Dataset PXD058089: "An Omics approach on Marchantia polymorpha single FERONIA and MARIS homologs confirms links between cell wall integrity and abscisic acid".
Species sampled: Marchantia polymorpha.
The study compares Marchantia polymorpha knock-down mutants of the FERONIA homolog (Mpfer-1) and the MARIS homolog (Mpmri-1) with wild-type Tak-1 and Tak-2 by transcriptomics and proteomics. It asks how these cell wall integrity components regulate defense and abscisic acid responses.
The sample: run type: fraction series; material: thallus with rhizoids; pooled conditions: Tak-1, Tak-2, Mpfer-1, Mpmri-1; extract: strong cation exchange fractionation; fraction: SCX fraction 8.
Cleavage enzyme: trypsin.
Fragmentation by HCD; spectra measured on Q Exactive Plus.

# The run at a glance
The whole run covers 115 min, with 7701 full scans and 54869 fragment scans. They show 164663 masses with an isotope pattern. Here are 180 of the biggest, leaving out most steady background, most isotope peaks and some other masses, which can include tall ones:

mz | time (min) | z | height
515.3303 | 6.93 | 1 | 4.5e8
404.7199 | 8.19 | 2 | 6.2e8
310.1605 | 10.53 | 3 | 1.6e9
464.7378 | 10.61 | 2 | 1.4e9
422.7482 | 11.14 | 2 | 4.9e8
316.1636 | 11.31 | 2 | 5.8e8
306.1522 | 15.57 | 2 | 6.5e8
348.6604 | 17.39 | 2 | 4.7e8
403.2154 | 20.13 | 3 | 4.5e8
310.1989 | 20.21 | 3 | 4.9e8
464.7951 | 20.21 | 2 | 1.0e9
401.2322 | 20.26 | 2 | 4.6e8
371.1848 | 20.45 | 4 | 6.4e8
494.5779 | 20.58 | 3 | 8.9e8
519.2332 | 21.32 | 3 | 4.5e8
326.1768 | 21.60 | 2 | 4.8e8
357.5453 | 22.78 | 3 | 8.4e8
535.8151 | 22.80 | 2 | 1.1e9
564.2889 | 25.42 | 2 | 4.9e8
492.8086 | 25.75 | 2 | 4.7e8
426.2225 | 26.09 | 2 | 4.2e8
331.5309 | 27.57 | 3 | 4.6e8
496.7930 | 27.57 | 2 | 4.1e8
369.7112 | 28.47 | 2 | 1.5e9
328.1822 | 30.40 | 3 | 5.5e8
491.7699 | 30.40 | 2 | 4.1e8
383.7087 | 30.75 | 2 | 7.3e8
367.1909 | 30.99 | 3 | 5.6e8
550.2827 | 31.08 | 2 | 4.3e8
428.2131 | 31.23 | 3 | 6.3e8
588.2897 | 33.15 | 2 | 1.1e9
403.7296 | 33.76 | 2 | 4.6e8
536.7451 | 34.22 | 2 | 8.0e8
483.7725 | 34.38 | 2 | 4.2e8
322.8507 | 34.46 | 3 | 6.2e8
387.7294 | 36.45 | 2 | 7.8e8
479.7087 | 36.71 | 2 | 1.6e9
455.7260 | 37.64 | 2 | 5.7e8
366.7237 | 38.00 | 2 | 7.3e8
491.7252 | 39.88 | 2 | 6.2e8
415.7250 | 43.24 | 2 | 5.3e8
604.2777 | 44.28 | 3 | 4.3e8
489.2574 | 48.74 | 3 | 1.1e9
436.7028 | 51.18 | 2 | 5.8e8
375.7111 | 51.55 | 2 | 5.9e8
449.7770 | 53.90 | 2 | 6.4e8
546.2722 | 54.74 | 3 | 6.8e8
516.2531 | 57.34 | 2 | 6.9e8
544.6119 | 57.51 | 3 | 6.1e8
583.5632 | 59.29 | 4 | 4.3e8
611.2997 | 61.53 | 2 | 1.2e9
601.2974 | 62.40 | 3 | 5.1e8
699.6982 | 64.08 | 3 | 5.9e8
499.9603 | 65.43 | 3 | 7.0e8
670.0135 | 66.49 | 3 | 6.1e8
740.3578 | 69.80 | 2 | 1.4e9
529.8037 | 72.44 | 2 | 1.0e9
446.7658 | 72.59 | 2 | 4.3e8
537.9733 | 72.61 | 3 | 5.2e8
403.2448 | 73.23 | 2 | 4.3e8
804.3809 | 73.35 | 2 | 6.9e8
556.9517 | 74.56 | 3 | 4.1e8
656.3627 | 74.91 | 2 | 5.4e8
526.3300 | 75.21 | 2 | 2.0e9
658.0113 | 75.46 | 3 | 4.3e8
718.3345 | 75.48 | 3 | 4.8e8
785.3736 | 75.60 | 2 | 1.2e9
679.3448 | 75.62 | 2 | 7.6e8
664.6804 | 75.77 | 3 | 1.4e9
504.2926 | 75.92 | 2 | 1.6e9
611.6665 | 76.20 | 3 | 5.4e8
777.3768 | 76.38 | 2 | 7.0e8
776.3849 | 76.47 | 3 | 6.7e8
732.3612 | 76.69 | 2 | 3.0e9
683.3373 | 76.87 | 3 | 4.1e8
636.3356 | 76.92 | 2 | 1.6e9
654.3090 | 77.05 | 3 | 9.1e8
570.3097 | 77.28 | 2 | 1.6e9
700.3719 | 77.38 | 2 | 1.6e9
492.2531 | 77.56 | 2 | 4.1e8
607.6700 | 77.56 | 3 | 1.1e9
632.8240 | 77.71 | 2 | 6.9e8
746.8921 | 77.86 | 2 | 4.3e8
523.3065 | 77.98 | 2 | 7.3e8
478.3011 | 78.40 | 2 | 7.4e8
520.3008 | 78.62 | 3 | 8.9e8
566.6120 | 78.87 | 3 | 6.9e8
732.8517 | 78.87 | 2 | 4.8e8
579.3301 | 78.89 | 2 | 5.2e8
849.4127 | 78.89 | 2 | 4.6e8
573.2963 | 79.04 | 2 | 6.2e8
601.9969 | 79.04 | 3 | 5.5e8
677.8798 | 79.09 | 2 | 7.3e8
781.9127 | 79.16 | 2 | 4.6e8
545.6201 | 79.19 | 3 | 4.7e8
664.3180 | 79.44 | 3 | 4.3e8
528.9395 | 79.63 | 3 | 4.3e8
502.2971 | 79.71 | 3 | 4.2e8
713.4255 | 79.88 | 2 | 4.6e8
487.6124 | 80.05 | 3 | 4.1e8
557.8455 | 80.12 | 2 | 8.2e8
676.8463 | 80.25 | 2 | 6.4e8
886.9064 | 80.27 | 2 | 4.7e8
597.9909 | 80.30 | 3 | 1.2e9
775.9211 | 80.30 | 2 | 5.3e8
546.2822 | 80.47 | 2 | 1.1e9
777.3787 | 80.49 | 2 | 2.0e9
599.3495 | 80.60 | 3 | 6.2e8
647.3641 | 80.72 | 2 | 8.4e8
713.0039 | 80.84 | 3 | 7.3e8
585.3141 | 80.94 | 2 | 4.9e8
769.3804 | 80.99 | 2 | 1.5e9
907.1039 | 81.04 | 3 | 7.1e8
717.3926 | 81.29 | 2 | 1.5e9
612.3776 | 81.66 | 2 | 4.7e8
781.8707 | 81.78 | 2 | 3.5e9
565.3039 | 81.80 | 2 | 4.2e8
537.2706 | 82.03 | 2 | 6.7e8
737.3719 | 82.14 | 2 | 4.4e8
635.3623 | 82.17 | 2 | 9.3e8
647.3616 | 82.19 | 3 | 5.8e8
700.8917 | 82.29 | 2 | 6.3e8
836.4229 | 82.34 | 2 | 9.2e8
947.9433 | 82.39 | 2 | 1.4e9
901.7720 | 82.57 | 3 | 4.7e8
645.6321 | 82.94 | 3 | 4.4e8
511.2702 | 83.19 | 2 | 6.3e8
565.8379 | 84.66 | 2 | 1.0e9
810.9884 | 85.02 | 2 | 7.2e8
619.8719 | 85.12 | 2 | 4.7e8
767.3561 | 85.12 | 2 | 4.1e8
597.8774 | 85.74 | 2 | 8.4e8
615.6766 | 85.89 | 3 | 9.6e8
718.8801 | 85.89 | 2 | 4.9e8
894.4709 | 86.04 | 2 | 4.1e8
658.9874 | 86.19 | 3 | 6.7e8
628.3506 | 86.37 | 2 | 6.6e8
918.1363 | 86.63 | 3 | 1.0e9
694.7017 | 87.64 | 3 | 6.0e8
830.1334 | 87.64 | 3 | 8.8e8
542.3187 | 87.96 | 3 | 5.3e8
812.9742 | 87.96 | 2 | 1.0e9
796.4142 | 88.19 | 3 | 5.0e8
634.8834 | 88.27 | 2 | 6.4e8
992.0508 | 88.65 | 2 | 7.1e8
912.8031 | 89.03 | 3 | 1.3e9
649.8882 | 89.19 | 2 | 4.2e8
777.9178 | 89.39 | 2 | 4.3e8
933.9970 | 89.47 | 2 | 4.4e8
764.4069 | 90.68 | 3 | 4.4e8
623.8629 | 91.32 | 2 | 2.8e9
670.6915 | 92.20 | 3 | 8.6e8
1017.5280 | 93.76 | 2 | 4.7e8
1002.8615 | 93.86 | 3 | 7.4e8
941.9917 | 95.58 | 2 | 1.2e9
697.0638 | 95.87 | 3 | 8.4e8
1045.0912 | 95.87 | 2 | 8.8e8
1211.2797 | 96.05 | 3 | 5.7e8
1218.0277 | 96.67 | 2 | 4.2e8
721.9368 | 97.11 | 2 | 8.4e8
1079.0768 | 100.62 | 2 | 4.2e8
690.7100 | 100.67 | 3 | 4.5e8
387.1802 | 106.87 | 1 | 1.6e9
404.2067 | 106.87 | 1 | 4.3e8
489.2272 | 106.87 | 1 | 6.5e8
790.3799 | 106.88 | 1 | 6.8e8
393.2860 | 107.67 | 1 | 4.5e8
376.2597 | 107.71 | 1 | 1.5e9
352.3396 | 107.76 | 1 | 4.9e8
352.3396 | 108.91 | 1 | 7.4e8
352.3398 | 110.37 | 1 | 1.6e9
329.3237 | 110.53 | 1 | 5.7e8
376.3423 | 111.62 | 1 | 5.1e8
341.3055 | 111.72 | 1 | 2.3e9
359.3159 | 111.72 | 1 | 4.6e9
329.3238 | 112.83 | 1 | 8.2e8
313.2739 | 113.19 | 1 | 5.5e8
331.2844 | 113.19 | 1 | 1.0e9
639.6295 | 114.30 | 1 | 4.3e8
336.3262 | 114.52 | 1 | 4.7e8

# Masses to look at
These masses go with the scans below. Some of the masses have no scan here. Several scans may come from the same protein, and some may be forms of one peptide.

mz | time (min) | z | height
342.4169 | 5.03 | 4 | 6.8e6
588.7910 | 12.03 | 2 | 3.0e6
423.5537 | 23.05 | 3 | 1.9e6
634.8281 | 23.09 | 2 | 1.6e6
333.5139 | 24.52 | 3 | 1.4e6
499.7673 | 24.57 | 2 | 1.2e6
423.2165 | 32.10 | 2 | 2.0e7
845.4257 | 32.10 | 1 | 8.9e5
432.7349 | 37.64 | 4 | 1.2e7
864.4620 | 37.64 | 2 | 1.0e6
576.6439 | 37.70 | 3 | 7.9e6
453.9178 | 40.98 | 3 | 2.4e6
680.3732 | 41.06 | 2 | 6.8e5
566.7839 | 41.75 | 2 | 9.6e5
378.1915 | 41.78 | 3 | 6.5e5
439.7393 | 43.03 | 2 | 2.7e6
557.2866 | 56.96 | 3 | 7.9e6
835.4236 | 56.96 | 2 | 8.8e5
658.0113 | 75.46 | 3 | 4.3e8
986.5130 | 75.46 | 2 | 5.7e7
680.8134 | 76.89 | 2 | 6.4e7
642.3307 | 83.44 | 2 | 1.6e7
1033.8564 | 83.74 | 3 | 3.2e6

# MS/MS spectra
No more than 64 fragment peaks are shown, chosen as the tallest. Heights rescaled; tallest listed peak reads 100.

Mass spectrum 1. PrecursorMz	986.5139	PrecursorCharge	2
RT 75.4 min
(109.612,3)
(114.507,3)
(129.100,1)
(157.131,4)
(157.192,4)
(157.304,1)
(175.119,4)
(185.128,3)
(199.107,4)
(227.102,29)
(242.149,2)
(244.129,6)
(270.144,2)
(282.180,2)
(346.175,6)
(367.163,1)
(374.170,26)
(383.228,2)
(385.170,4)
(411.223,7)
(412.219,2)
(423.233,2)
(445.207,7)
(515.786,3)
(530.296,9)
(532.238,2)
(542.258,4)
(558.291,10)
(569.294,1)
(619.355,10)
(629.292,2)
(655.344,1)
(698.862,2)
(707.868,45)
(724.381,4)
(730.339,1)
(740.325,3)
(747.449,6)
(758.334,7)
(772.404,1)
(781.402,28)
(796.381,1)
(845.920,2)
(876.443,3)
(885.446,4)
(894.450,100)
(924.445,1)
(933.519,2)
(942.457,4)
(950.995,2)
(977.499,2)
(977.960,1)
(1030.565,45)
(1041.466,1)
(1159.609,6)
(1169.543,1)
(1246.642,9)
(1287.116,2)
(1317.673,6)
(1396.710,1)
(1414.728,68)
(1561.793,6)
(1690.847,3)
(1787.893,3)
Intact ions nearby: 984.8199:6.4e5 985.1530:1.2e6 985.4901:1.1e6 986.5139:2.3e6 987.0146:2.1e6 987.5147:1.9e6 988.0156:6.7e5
Proposed peptides:
  ALPEFPASEPGEKPVTFR: firm
What each peak is:
157.131 → a2
175.119 → y1
185.128 → b2
199.107 → int. PE-CO
227.102 → int. PE
282.180 → b3
374.170 → int. PEF
383.228 → a4
385.170 → int. PASE
411.223 → b4
412.219 → int. PGEK
423.233 → y3
445.207 → int. EFPA
515.786 → y9 2+
530.296 → a5
542.258 → int. PEFPA
558.291 → b5
619.355 → y5
629.292 → int. PEFPAS
655.344 → b6
698.862 → y13-H2O 2+
707.868 → y13 2+
747.449 → y6
772.404 → y14-H2O 2+
781.402 → y14 2+
845.920 → y15 2+
885.446 → y16-H2O 2+
894.450 → y16 2+
924.445 → b9-H2O
933.519 → y8
942.457 → b9
950.995 → y17 2+
977.499 → precursor-H2O 2+
1030.565 → y9
1159.609 → y10
1246.642 → y11
1317.673 → y12
1396.710 → y13-H2O
1414.728 → y13
1561.793 → y14
1690.847 → y15
1787.893 → y16

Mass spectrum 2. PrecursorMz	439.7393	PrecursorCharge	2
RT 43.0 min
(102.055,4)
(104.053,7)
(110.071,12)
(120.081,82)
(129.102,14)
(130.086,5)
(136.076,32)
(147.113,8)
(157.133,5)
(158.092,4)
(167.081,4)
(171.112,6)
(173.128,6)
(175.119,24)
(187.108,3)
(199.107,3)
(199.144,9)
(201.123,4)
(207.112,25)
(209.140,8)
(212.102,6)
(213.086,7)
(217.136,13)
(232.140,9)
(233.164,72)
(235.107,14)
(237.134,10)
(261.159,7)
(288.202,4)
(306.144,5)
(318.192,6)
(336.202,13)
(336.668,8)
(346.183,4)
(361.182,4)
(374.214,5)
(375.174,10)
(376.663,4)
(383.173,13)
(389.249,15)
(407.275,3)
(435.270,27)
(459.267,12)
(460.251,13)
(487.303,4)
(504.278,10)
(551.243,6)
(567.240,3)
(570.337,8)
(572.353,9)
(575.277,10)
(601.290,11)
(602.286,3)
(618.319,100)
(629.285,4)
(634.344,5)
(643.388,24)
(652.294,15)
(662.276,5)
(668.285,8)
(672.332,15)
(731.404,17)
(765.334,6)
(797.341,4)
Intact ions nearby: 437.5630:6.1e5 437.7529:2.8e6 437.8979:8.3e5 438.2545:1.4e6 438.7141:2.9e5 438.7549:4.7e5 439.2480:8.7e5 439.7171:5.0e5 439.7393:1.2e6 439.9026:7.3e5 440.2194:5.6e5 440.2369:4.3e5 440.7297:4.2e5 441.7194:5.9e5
Proposed peptides:
  FINDTIR: firm
What each peak is:
120.081 → immonium F
158.092 → y1-NH3
175.119 → y1
233.164 → a2
261.159 → b2
288.202 → y2
389.249 → y3
504.278 → y4
601.290 → y5-NH3
618.319 → y5
731.404 → y6
Probably co-isolated: AYALINGR (2+), giving y2 232.140, b2 235.107, b3 306.144, y3 346.183, y4 459.267, y5 572.353, y6 643.388

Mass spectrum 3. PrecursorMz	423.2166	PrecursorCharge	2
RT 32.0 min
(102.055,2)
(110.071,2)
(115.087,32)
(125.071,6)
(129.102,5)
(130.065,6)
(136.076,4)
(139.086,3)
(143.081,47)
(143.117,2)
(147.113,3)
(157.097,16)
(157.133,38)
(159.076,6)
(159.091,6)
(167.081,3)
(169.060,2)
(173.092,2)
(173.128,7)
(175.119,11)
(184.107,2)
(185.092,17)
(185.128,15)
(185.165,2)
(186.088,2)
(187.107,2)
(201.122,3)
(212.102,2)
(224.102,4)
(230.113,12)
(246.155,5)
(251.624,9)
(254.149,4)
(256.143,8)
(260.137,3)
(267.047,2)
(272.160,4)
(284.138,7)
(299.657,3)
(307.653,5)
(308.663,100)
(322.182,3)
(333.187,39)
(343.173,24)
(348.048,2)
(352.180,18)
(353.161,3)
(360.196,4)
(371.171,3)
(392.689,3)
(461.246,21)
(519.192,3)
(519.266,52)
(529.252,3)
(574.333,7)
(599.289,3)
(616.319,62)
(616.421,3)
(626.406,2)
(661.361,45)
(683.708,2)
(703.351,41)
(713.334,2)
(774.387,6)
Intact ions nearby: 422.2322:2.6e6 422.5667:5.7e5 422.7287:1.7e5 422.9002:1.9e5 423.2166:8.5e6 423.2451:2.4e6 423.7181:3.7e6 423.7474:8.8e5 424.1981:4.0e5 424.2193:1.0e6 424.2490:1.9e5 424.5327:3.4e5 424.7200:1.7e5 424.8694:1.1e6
Proposed peptides:
  AASPWSAR: firm
What each peak is:
115.087 → a2
125.071 → b2-H2O
143.081 → b2
157.097 → int. SP-CO
159.076 → int. AS
159.091 → immonium W
167.081 → int. SP-H2O
175.119 → y1
185.092 → int. SP
212.102 → b3-H2O
230.113 → b3
246.155 → y2
251.624 → y4-NH3 2+
256.143 → int. PW-CO
260.137 → y4 2+
284.138 → int. PW
299.657 → y5-H2O 2+
308.663 → y5 2+
333.187 → y3
343.173 → y6-H2O 2+
352.180 → y6 2+
353.161 → int. SPW-H2O
371.171 → int. SPW
519.266 → y4
599.289 → y5-NH3
616.319 → y5
703.351 → y6
774.387 → y7

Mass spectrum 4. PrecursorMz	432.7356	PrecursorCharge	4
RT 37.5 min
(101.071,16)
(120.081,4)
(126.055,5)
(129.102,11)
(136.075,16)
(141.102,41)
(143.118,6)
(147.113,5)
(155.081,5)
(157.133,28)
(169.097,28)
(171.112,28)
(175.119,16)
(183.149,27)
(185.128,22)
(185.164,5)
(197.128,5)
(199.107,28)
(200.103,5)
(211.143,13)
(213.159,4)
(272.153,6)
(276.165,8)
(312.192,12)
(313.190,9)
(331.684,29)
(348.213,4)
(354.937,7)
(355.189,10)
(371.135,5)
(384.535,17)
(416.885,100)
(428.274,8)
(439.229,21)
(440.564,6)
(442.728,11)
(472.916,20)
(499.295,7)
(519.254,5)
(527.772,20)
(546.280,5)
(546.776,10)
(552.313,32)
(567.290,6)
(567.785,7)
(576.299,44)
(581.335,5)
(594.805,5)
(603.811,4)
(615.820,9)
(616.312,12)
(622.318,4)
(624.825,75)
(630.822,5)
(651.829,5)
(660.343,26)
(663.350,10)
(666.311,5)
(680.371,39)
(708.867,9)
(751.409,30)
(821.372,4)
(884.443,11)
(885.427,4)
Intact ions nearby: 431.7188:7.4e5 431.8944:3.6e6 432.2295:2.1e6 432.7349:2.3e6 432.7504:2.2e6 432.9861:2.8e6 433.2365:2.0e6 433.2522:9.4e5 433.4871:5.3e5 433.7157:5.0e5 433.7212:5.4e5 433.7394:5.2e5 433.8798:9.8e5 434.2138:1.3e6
Proposed peptides:
  TPLPAPPPEREDRPR: firm
What each peak is:
141.102 → int. PA-CO
169.097 → int. PA
171.112 → a2
175.119 → y1
183.149 → int. PL-CO
199.107 → b2
211.143 → int. PL
272.153 → y4 2+
312.192 → b3
354.937 → y12 4+
355.189 → y12 4+ iso1
384.535 → y9 3+
416.885 → y10 3+
428.274 → y3
440.564 → y11 3+
472.916 → y12 3+
519.254 → y8-NH3 2+
527.772 → y8 2+
567.290 → y9-H2O 2+
567.785 → y9-NH3 2+
576.299 → y9 2+
615.820 → y10-H2O 2+
616.312 → y10-NH3 2+
624.825 → y10 2+
651.829 → y11-NH3 2+
660.343 → y11 2+
708.867 → y12 2+
Probably co-isolated: LAQLYTR (2+), giving b2 185.128, y2 276.165, y3 439.229, y4 552.313, y5 680.371, y6 751.409

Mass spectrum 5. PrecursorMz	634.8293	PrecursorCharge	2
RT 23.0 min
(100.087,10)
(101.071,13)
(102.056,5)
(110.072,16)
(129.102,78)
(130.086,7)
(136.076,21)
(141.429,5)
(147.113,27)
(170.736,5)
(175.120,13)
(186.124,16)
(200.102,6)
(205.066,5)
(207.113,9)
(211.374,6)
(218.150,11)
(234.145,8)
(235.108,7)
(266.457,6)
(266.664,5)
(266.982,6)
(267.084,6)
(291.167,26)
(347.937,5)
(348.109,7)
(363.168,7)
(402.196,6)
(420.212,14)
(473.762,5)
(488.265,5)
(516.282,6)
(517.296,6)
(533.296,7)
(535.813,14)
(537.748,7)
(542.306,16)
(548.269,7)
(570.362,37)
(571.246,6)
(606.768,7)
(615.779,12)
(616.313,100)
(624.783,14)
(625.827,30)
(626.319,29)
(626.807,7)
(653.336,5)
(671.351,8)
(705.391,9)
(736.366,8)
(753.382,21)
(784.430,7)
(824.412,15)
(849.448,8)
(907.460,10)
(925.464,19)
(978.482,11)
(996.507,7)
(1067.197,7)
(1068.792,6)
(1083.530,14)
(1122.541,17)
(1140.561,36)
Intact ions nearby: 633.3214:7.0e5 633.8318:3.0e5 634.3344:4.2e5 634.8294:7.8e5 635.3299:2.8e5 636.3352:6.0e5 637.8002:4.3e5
Proposed peptides:
  KGSATAGYLEGSK: firm
What each peak is:
102.056 → immonium E
129.102 → y1-H2O
130.086 → y1-NH3
136.076 → immonium Y
147.113 → y1
186.124 → b2
234.145 → y2
291.167 → y3
402.196 → y4-H2O
420.212 → y4
516.282 → b6
533.296 → y5
625.827 → precursor-H2O 2+
626.319 → precursor-NH3 2+
736.366 → b8
753.382 → y7
824.412 → y8
849.448 → b9
907.460 → y9-H2O
925.464 → y9
978.482 → b10
996.507 → y10
1083.530 → y11
1122.541 → b12
1140.561 → y12

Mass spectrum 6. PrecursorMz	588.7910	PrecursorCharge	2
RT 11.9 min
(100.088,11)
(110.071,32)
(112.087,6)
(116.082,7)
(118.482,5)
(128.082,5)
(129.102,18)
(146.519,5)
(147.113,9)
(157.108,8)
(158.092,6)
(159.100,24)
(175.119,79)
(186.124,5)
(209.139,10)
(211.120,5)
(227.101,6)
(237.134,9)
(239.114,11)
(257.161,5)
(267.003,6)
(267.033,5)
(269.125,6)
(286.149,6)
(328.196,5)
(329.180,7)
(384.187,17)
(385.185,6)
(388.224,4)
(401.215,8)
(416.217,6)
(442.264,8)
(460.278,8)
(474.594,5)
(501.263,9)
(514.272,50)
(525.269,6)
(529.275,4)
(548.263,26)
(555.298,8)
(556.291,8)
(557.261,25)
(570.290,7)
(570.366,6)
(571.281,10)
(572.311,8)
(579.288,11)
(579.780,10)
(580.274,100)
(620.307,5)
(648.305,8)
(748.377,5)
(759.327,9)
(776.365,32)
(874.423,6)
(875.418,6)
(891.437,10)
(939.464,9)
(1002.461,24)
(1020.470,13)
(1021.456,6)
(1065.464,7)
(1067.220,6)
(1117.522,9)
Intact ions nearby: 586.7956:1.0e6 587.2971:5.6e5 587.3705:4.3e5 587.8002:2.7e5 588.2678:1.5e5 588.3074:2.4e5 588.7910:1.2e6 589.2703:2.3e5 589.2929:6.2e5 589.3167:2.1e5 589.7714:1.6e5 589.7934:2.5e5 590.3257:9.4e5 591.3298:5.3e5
Proposed peptides:
  REQAYQPER: firm
What each peak is:
112.087 → immonium R-NH3
157.108 → y1-H2O
158.092 → y1-NH3
175.119 → y1
227.101 → int. PE
269.125 → b2-NH3
286.149 → b2
384.187 → y3-NH3
401.215 → y3
529.275 → y4
579.780 → precursor-H2O 2+
580.274 → precursor-NH3 2+
648.305 → b5
748.377 → a6
776.365 → b6
891.437 → y7
1002.461 → b8
1020.470 → y8

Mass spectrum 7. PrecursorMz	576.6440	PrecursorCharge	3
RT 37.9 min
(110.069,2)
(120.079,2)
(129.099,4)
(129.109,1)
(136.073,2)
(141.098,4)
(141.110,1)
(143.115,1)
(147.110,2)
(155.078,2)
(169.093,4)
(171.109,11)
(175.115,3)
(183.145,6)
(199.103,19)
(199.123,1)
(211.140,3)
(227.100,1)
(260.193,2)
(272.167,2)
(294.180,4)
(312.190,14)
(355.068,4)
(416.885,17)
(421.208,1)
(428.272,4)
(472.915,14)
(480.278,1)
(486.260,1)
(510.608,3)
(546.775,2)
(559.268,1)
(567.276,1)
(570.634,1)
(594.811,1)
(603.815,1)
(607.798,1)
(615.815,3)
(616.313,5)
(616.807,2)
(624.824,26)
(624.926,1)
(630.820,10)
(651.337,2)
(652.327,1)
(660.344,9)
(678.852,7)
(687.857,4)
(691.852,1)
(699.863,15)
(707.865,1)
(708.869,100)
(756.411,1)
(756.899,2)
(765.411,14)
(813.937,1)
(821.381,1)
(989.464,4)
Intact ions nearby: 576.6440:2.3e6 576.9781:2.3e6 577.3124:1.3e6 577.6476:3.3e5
The same neutral mass as scan 4, at another charge and at about the same time. Shared peaks include scan 4's b3, y3, y10 2+, y11 2+, y12 2+ and y12 3+.
Proposed peptides:
  TPLPAPPPEREDRPR: firm
What each peak is:
227.100 → int. PE
294.180 → b3-H2O
312.190 → b3
421.208 → int. PPPE
428.272 → y3
472.915 → y12 3+
480.278 → b5
510.608 → y13 3+
570.634 → precursor-H2O 3+
615.815 → y10-H2O 2+
616.313 → y10-NH3 2+
624.824 → y10 2+
651.337 → y11-H2O 2+
660.344 → y11 2+
699.863 → y12-H2O 2+
708.869 → y12 2+
756.411 → y13-H2O 2+
756.899 → y13-NH3 2+
765.411 → y13 2+
813.937 → y14 2+

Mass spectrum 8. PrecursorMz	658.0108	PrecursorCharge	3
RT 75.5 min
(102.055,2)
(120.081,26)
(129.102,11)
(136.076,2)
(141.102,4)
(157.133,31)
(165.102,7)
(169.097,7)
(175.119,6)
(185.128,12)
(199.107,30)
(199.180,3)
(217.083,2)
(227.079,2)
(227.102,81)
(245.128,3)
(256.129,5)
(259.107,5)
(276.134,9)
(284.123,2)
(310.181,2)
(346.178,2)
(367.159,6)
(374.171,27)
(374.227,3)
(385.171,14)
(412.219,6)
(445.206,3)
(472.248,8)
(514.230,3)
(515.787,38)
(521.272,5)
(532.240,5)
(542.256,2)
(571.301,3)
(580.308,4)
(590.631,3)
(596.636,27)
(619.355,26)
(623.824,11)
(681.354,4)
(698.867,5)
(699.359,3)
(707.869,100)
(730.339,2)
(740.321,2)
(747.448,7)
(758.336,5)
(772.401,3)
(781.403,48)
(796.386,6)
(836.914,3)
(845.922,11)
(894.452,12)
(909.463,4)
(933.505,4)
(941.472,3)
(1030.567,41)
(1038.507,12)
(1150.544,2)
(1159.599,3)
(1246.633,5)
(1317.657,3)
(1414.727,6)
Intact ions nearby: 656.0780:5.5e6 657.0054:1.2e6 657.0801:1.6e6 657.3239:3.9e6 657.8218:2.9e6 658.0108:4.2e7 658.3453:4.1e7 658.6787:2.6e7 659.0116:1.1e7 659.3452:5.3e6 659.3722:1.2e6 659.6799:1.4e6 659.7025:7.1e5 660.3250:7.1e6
Same neutral mass as scan 1, at another charge and at about the same time. Shared peaks include scan 1's y9 2+, y10, y11, y13, y13 2+, y14 2+, y15 2+ and y16 2+.
Proposed peptides:
  ALPEFPASEPGEKPVTFR: firm
What each peak is:
102.055 → immonium E
120.081 → immonium F
141.102 → int. PA-CO
157.133 → a2
169.097 → int. PA
175.119 → y1
185.128 → b2
199.107 → int. PE-CO
217.083 → int. SE
227.102 → int. PE
245.128 → int. FP
256.129 → int. PAS
284.123 → int. EPG
310.181 → y5 2+
374.171 → int. PEF
374.227 → y6 2+
385.171 → int. PASE
412.219 → int. PGEK
445.206 → int. EFPA
515.787 → y9 2+
542.256 → int. PEFPA
571.301 → y10-H2O 2+
580.308 → y10 2+
596.636 → y16 3+
619.355 → y5
623.824 → y11 2+
698.867 → y13-H2O 2+
699.359 → y13-NH3 2+
707.869 → y13 2+
747.448 → y6
772.401 → y14-H2O 2+
781.403 → y14 2+
836.914 → y15-H2O 2+
845.922 → y15 2+
894.452 → y16 2+
933.505 → y8
1030.567 → y9
1159.599 → y10
1246.633 → y11
1414.727 → y13

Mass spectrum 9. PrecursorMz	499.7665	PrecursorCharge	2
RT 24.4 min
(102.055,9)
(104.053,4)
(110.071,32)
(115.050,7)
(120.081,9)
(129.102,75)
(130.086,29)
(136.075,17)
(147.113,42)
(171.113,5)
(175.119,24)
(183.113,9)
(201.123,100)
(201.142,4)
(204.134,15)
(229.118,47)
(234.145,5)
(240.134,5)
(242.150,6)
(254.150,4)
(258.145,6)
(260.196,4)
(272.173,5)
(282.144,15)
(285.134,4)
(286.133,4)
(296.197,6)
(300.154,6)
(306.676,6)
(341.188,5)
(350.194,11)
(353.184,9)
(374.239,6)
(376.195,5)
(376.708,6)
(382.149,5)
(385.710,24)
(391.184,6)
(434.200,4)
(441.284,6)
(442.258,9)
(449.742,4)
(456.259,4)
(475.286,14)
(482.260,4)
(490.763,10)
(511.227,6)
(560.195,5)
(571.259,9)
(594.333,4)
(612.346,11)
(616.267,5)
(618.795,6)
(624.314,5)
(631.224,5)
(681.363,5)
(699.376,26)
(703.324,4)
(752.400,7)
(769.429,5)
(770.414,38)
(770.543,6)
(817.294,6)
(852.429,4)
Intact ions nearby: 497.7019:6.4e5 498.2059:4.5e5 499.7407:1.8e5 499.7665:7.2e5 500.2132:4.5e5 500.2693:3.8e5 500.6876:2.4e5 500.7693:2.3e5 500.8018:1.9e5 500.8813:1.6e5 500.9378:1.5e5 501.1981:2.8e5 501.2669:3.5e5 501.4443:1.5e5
Proposed peptides:
  DLASHTNLK: firm
What each peak is:
110.071 → immonium H
129.102 → y1-H2O
130.086 → y1-NH3
147.113 → y1
201.123 → a2
229.118 → b2
260.196 → y2
282.144 → b3-H2O
300.154 → b3
306.676 → y5 2+
341.188 → y6-H2O 2+
350.194 → y6 2+
374.239 → y3
376.708 → y7-H2O 2+
385.710 → y7 2+
475.286 → y4
490.763 → precursor-H2O 2+
594.333 → y5-H2O
612.346 → y5
681.363 → y6-H2O
699.376 → y6
752.400 → y7-H2O
770.414 → y7

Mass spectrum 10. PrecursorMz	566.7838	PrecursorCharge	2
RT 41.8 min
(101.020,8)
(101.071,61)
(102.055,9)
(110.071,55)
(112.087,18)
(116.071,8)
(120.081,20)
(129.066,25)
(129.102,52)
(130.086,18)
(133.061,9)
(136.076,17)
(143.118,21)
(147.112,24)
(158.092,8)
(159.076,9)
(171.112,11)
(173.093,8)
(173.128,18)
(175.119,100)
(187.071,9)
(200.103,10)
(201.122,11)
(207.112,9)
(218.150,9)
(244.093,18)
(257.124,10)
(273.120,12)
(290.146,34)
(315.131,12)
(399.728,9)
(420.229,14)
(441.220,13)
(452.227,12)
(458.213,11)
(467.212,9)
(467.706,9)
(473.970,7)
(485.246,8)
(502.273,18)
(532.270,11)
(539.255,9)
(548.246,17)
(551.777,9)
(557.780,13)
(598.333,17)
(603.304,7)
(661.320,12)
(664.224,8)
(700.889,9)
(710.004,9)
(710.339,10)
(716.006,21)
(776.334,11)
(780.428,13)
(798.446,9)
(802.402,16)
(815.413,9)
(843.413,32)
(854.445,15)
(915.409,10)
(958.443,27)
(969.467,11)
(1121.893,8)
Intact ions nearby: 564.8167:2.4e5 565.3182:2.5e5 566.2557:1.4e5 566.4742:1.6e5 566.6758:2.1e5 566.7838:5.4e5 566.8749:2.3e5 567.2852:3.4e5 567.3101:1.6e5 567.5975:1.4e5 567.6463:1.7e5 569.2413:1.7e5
Proposed peptides:
  SLRDELEDR: firm
What each peak is:
102.055 → immonium E
112.087 → immonium R-NH3
158.092 → y1-NH3
173.128 → a2
175.119 → y1
201.122 → b2
273.120 → y2-NH3
290.146 → y2
458.213 → y7-NH3 2+
532.270 → y4
557.780 → precursor-H2O 2+
661.320 → y5
776.334 → y6
843.413 → b7
915.409 → y7-NH3
958.443 → b8
Probably co-isolated: ARLEQISVAQQEQAK (3+), giving y1 147.112, y2 218.150, b5 598.333, y5 603.304, b7 798.446, y7 802.402

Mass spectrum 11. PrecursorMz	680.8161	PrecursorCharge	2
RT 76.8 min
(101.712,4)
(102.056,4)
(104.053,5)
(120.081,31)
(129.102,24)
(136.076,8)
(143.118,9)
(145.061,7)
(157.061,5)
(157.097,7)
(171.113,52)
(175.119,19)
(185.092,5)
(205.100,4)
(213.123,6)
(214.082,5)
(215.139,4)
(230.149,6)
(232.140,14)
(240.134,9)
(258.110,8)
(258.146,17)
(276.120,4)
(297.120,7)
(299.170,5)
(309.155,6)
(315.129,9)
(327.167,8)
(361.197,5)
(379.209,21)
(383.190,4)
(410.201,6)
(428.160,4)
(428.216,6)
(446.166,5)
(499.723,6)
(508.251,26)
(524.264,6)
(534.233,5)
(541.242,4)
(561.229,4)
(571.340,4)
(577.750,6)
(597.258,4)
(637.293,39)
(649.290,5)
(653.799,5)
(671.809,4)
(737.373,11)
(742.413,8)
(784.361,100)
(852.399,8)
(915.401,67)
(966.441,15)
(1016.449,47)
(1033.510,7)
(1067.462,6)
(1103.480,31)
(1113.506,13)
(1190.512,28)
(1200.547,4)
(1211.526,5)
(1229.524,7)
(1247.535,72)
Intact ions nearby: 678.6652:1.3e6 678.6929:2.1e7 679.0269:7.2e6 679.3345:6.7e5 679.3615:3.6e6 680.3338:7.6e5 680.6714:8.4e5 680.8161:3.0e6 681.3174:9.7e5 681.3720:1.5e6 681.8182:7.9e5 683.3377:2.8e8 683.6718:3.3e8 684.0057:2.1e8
Proposed peptides:
  IGSSTMFEEFGR: firm
What each peak is:
102.056 → immonium E
104.053 → immonium M
120.081 → immonium F
143.118 → a2
145.061 → int. GS
171.113 → b2
175.119 → y1
230.149 → a3
232.140 → y2
240.134 → b3-H2O
258.110 → int. SST-H2O
258.146 → b3
276.120 → int. SST
327.167 → b4-H2O
361.197 → y3-H2O
379.209 → y3
428.216 → b5-H2O
499.723 → y8-H2O 2+
508.251 → y4
637.293 → y5
671.809 → precursor-H2O 2+
784.361 → y6
915.401 → y7
1016.449 → y8
1103.480 → y9
1190.512 → y10
1229.524 → y11-H2O
1247.535 → y11

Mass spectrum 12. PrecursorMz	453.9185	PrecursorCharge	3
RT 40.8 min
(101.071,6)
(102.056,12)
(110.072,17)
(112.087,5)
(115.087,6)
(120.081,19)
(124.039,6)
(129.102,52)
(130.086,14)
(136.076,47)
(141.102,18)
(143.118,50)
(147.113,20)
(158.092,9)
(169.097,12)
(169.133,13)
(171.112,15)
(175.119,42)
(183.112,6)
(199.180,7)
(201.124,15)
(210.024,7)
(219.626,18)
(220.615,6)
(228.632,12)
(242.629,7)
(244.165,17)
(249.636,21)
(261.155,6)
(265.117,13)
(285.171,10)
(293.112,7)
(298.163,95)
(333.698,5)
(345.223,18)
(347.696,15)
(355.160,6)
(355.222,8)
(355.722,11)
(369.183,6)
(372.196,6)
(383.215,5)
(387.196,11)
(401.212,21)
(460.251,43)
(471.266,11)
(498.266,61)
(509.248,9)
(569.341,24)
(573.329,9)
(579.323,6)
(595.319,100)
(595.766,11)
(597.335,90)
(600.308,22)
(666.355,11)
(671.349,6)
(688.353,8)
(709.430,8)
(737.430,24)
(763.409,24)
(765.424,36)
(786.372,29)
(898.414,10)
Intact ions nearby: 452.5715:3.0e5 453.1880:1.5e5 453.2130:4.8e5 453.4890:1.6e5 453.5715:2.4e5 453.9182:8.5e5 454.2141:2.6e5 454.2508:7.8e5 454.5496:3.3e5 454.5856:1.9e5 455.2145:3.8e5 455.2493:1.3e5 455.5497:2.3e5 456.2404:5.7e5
Proposed peptides:
  ERTPLPAPPPER: firm
What each peak is:
102.056 → a1
112.087 → immonium R-NH3
141.102 → int. PA-CO
158.092 → y1-NH3
169.097 → int. PA
175.119 → y1
242.629 → b4 2+
249.636 → y4 2+
298.163 → y5 2+
347.696 → b6 2+
369.183 → b3-H2O
383.215 → b7 2+
387.196 → b3
401.212 → y3
471.266 → b9-H2O 2+
498.266 → y4
569.341 → a5
579.323 → b5-H2O
595.319 → y5
597.335 → b5
666.355 → y6
737.430 → a7
763.409 → y7
765.424 → b7

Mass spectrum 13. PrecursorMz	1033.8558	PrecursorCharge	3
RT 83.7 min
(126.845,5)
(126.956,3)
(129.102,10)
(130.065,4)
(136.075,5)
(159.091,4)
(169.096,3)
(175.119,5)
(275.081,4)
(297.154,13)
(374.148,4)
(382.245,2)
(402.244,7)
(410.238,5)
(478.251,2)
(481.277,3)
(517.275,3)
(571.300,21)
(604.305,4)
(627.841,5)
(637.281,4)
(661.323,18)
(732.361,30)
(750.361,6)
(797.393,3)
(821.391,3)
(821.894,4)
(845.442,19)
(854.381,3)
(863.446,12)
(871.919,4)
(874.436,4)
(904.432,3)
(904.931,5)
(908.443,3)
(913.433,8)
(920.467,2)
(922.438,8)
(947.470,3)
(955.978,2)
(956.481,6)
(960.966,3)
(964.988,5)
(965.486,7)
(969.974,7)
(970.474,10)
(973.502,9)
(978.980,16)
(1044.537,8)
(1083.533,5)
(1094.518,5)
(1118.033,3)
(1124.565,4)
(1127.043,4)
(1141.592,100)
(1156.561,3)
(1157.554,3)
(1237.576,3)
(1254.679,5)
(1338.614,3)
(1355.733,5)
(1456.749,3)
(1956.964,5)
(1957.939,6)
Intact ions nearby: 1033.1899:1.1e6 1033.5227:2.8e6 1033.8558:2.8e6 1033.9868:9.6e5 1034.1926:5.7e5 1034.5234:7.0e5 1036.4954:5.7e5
Proposed peptides:
  YSKEELLGYKDEWTTLPAQIAGSDVQR via the M+2 peak: firm
What each peak is:
136.075 → immonium Y
159.091 → immonium W
169.096 → int. PA
175.119 → y1
297.154 → int. PAQ
402.244 → y3
410.238 → int. LPAQ
478.251 → y9-H2O 2+
481.277 → int. PAQIA
517.275 → y4
571.300 → y11 2+
604.305 → y5
627.841 → y12 2+
637.281 → b5
661.323 → y6
732.361 → y7
750.361 → b6
821.391 → b13 2+
821.894 → b13 2+ iso1
845.442 → y8
863.446 → b7
871.919 → b14 2+
913.433 → b15-H2O 2+
920.467 → b8
922.438 → b15 2+
956.481 → y9-NH3
969.974 → b16-H2O 2+
970.474 → b16-NH3 2+
973.502 → y9
978.980 → b16 2+
1044.537 → y10
1083.533 → b9
1118.033 → b19-H2O 2+
1124.565 → y11-NH3
1127.043 → b19 2+
1141.592 → y11
1254.679 → y12
1355.733 → y13
1956.964 → b16

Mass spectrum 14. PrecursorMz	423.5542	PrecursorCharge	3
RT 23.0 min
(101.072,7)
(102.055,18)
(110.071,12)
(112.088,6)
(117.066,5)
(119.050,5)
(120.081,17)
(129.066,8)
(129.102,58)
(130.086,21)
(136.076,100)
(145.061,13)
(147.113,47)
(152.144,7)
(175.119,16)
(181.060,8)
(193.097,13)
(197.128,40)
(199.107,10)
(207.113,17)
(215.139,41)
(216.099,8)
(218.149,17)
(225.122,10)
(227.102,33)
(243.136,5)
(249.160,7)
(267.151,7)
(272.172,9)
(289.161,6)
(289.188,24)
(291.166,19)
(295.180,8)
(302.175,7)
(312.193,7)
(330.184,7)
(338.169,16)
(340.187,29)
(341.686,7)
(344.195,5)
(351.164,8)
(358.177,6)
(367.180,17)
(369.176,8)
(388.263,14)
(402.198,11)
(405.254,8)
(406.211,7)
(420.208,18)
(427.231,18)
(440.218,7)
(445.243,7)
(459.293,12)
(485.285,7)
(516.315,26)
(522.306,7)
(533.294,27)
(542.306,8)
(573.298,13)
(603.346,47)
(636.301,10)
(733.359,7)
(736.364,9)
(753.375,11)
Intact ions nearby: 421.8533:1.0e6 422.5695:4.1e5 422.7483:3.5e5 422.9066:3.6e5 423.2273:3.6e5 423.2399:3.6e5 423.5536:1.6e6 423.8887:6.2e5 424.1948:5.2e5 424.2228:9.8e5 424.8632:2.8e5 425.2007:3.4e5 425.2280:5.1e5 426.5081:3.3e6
Same neutral mass as scan 5, in a different charge state and at about the same time. Recurring here: scan 5's b8, y1, y3, y4, y5 and y7.
Proposed peptides:
  KGSATAGYLEGSK: firm
What each peak is:
102.055 → immonium E
129.102 → y1-H2O
130.086 → y1-NH3
136.076 → immonium Y
147.113 → y1
216.099 → int. GSA
267.151 → y5 2+
291.166 → y3
344.195 → b4
402.198 → y4-H2O
420.208 → y4
427.231 → b5-H2O
445.243 → b5
533.294 → y5
573.298 → b7
736.364 → b8
753.375 → y7

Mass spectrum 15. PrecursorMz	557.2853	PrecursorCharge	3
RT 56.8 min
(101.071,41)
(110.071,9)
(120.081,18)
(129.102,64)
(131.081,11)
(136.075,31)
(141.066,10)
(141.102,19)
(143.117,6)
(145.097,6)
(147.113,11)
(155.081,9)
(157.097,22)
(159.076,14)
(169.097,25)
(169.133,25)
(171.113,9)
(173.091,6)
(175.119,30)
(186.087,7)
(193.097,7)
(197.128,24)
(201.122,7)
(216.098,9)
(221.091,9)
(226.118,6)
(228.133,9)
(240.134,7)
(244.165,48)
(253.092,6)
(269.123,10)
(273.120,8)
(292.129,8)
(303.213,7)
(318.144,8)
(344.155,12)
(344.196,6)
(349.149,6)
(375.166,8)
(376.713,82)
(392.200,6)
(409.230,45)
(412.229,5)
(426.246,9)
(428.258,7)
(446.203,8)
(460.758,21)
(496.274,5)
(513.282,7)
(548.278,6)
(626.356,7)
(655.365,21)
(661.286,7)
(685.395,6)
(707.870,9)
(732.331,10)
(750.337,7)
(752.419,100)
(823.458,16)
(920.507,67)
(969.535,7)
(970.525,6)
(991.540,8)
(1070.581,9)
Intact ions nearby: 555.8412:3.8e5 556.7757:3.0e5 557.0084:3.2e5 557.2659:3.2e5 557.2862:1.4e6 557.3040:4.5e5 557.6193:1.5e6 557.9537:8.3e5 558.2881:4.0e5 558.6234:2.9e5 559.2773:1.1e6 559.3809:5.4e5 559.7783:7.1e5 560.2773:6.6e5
Proposed peptides:
  ASQGYATAPAPVFPHR: firm
What each peak is:
101.071 → immonium Q
110.071 → immonium H
120.081 → immonium F
131.081 → a2
136.075 → immonium Y
141.066 → b2-H2O
141.102 → int. AP-CO
145.097 → int. AT-CO
155.081 → int. AT-H2O
159.076 → b2
169.097 → int. AP
169.133 → int. PV-CO
173.091 → int. AT
175.119 → y1
186.087 → int. QG
193.097 → int. GY-CO
197.128 → int. PV
216.098 → int. SQ
221.091 → int. GY
240.134 → int. APA
269.123 → b3-H2O
273.120 → int. SQG
292.129 → int. GYA
344.155 → b4
344.196 → int. PVF
349.149 → int. QGY
376.713 → y6 2+
392.200 → y3-NH3
409.230 → y3
412.229 → y7 2+
460.758 → y8 2+
496.274 → y9 2+
655.365 → y5
661.286 → b7-H2O
732.331 → b8-H2O
750.337 → b8
752.419 → y6
823.458 → y7
920.507 → y8
991.540 → y9

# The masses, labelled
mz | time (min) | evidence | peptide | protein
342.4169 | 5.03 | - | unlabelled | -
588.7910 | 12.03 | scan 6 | REQAYQPER | MI domain-containing protein (A0A176VG49)
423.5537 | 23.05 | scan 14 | KGSATAGYLEGSK | Cwf15/Cwc15 cell cycle control protein (A0A176VKH4)
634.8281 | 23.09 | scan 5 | KGSATAGYLEGSK | Cwf15/Cwc15 cell cycle control protein (A0A176VKH4)
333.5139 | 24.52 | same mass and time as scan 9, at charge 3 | DLASHTNLK | Cwf15/Cwc15 cell cycle control protein (A0A176VKH4)
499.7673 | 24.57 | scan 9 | DLASHTNLK | Cwf15/Cwc15 cell cycle control protein (A0A176VKH4)
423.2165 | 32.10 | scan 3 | AASPWSAR | MI domain-containing protein (A0A176VG49)
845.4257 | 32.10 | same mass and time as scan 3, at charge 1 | AASPWSAR | MI domain-containing protein (A0A176VG49)
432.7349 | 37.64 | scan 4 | TPLPAPPPEREDRPR | MI domain-containing protein (A0A176VG49)
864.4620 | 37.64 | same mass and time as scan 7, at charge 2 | TPLPAPPPEREDRPR | MI domain-containing protein (A0A176VG49)
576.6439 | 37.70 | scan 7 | TPLPAPPPEREDRPR | MI domain-containing protein (A0A176VG49)
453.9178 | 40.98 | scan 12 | ERTPLPAPPPER | MI domain-containing protein (A0A176VG49)
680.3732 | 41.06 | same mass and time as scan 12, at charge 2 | ERTPLPAPPPER | MI domain-containing protein (A0A176VG49)
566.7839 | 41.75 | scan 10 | SLRDELEDR | Cwf15/Cwc15 cell cycle control protein (A0A176VKH4)
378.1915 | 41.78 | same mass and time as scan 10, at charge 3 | SLRDELEDR | Cwf15/Cwc15 cell cycle control protein (A0A176VKH4)
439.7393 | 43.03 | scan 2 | FINDTIR | Cwf15/Cwc15 cell cycle control protein (A0A176VKH4)
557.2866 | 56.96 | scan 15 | ASQGYATAPAPVFPHR | MI domain-containing protein (A0A176VG49)
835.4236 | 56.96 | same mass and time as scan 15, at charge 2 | ASQGYATAPAPVFPHR | MI domain-containing protein (A0A176VG49)
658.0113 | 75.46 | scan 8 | ALPEFPASEPGEKPVTFR | MI domain-containing protein (A0A176VG49)
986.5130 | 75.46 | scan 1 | ALPEFPASEPGEKPVTFR | MI domain-containing protein (A0A176VG49)
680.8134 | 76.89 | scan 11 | IGSSTMFEEFGR | MI domain-containing protein (A0A176VG49)
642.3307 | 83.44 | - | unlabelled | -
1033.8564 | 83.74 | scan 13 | YSKEELLGYKDEWTTLPAQIAGSDVQR via the M+2 peak | MI domain-containing protein (A0A176VG49)

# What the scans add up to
- Scans 1, 3, 4, 6, 7, 8, 11, 12, 13 and 15: 8 peptides of MI domain-containing protein (AXG93_960s1220, A0A176VG49). These scans cover residues 72-87, 104-151, 162-178, 228-235 and 310-327 of its 890 residues.
- Scans 2, 5, 9, 10 and 14: 4 peptides of Cwf15/Cwc15 cell cycle control protein (AXG93_2964s1190, A0A176VKH4). These scans cover residues 34-42, 58-66, 87-99 and 209-215 of its 228 residues.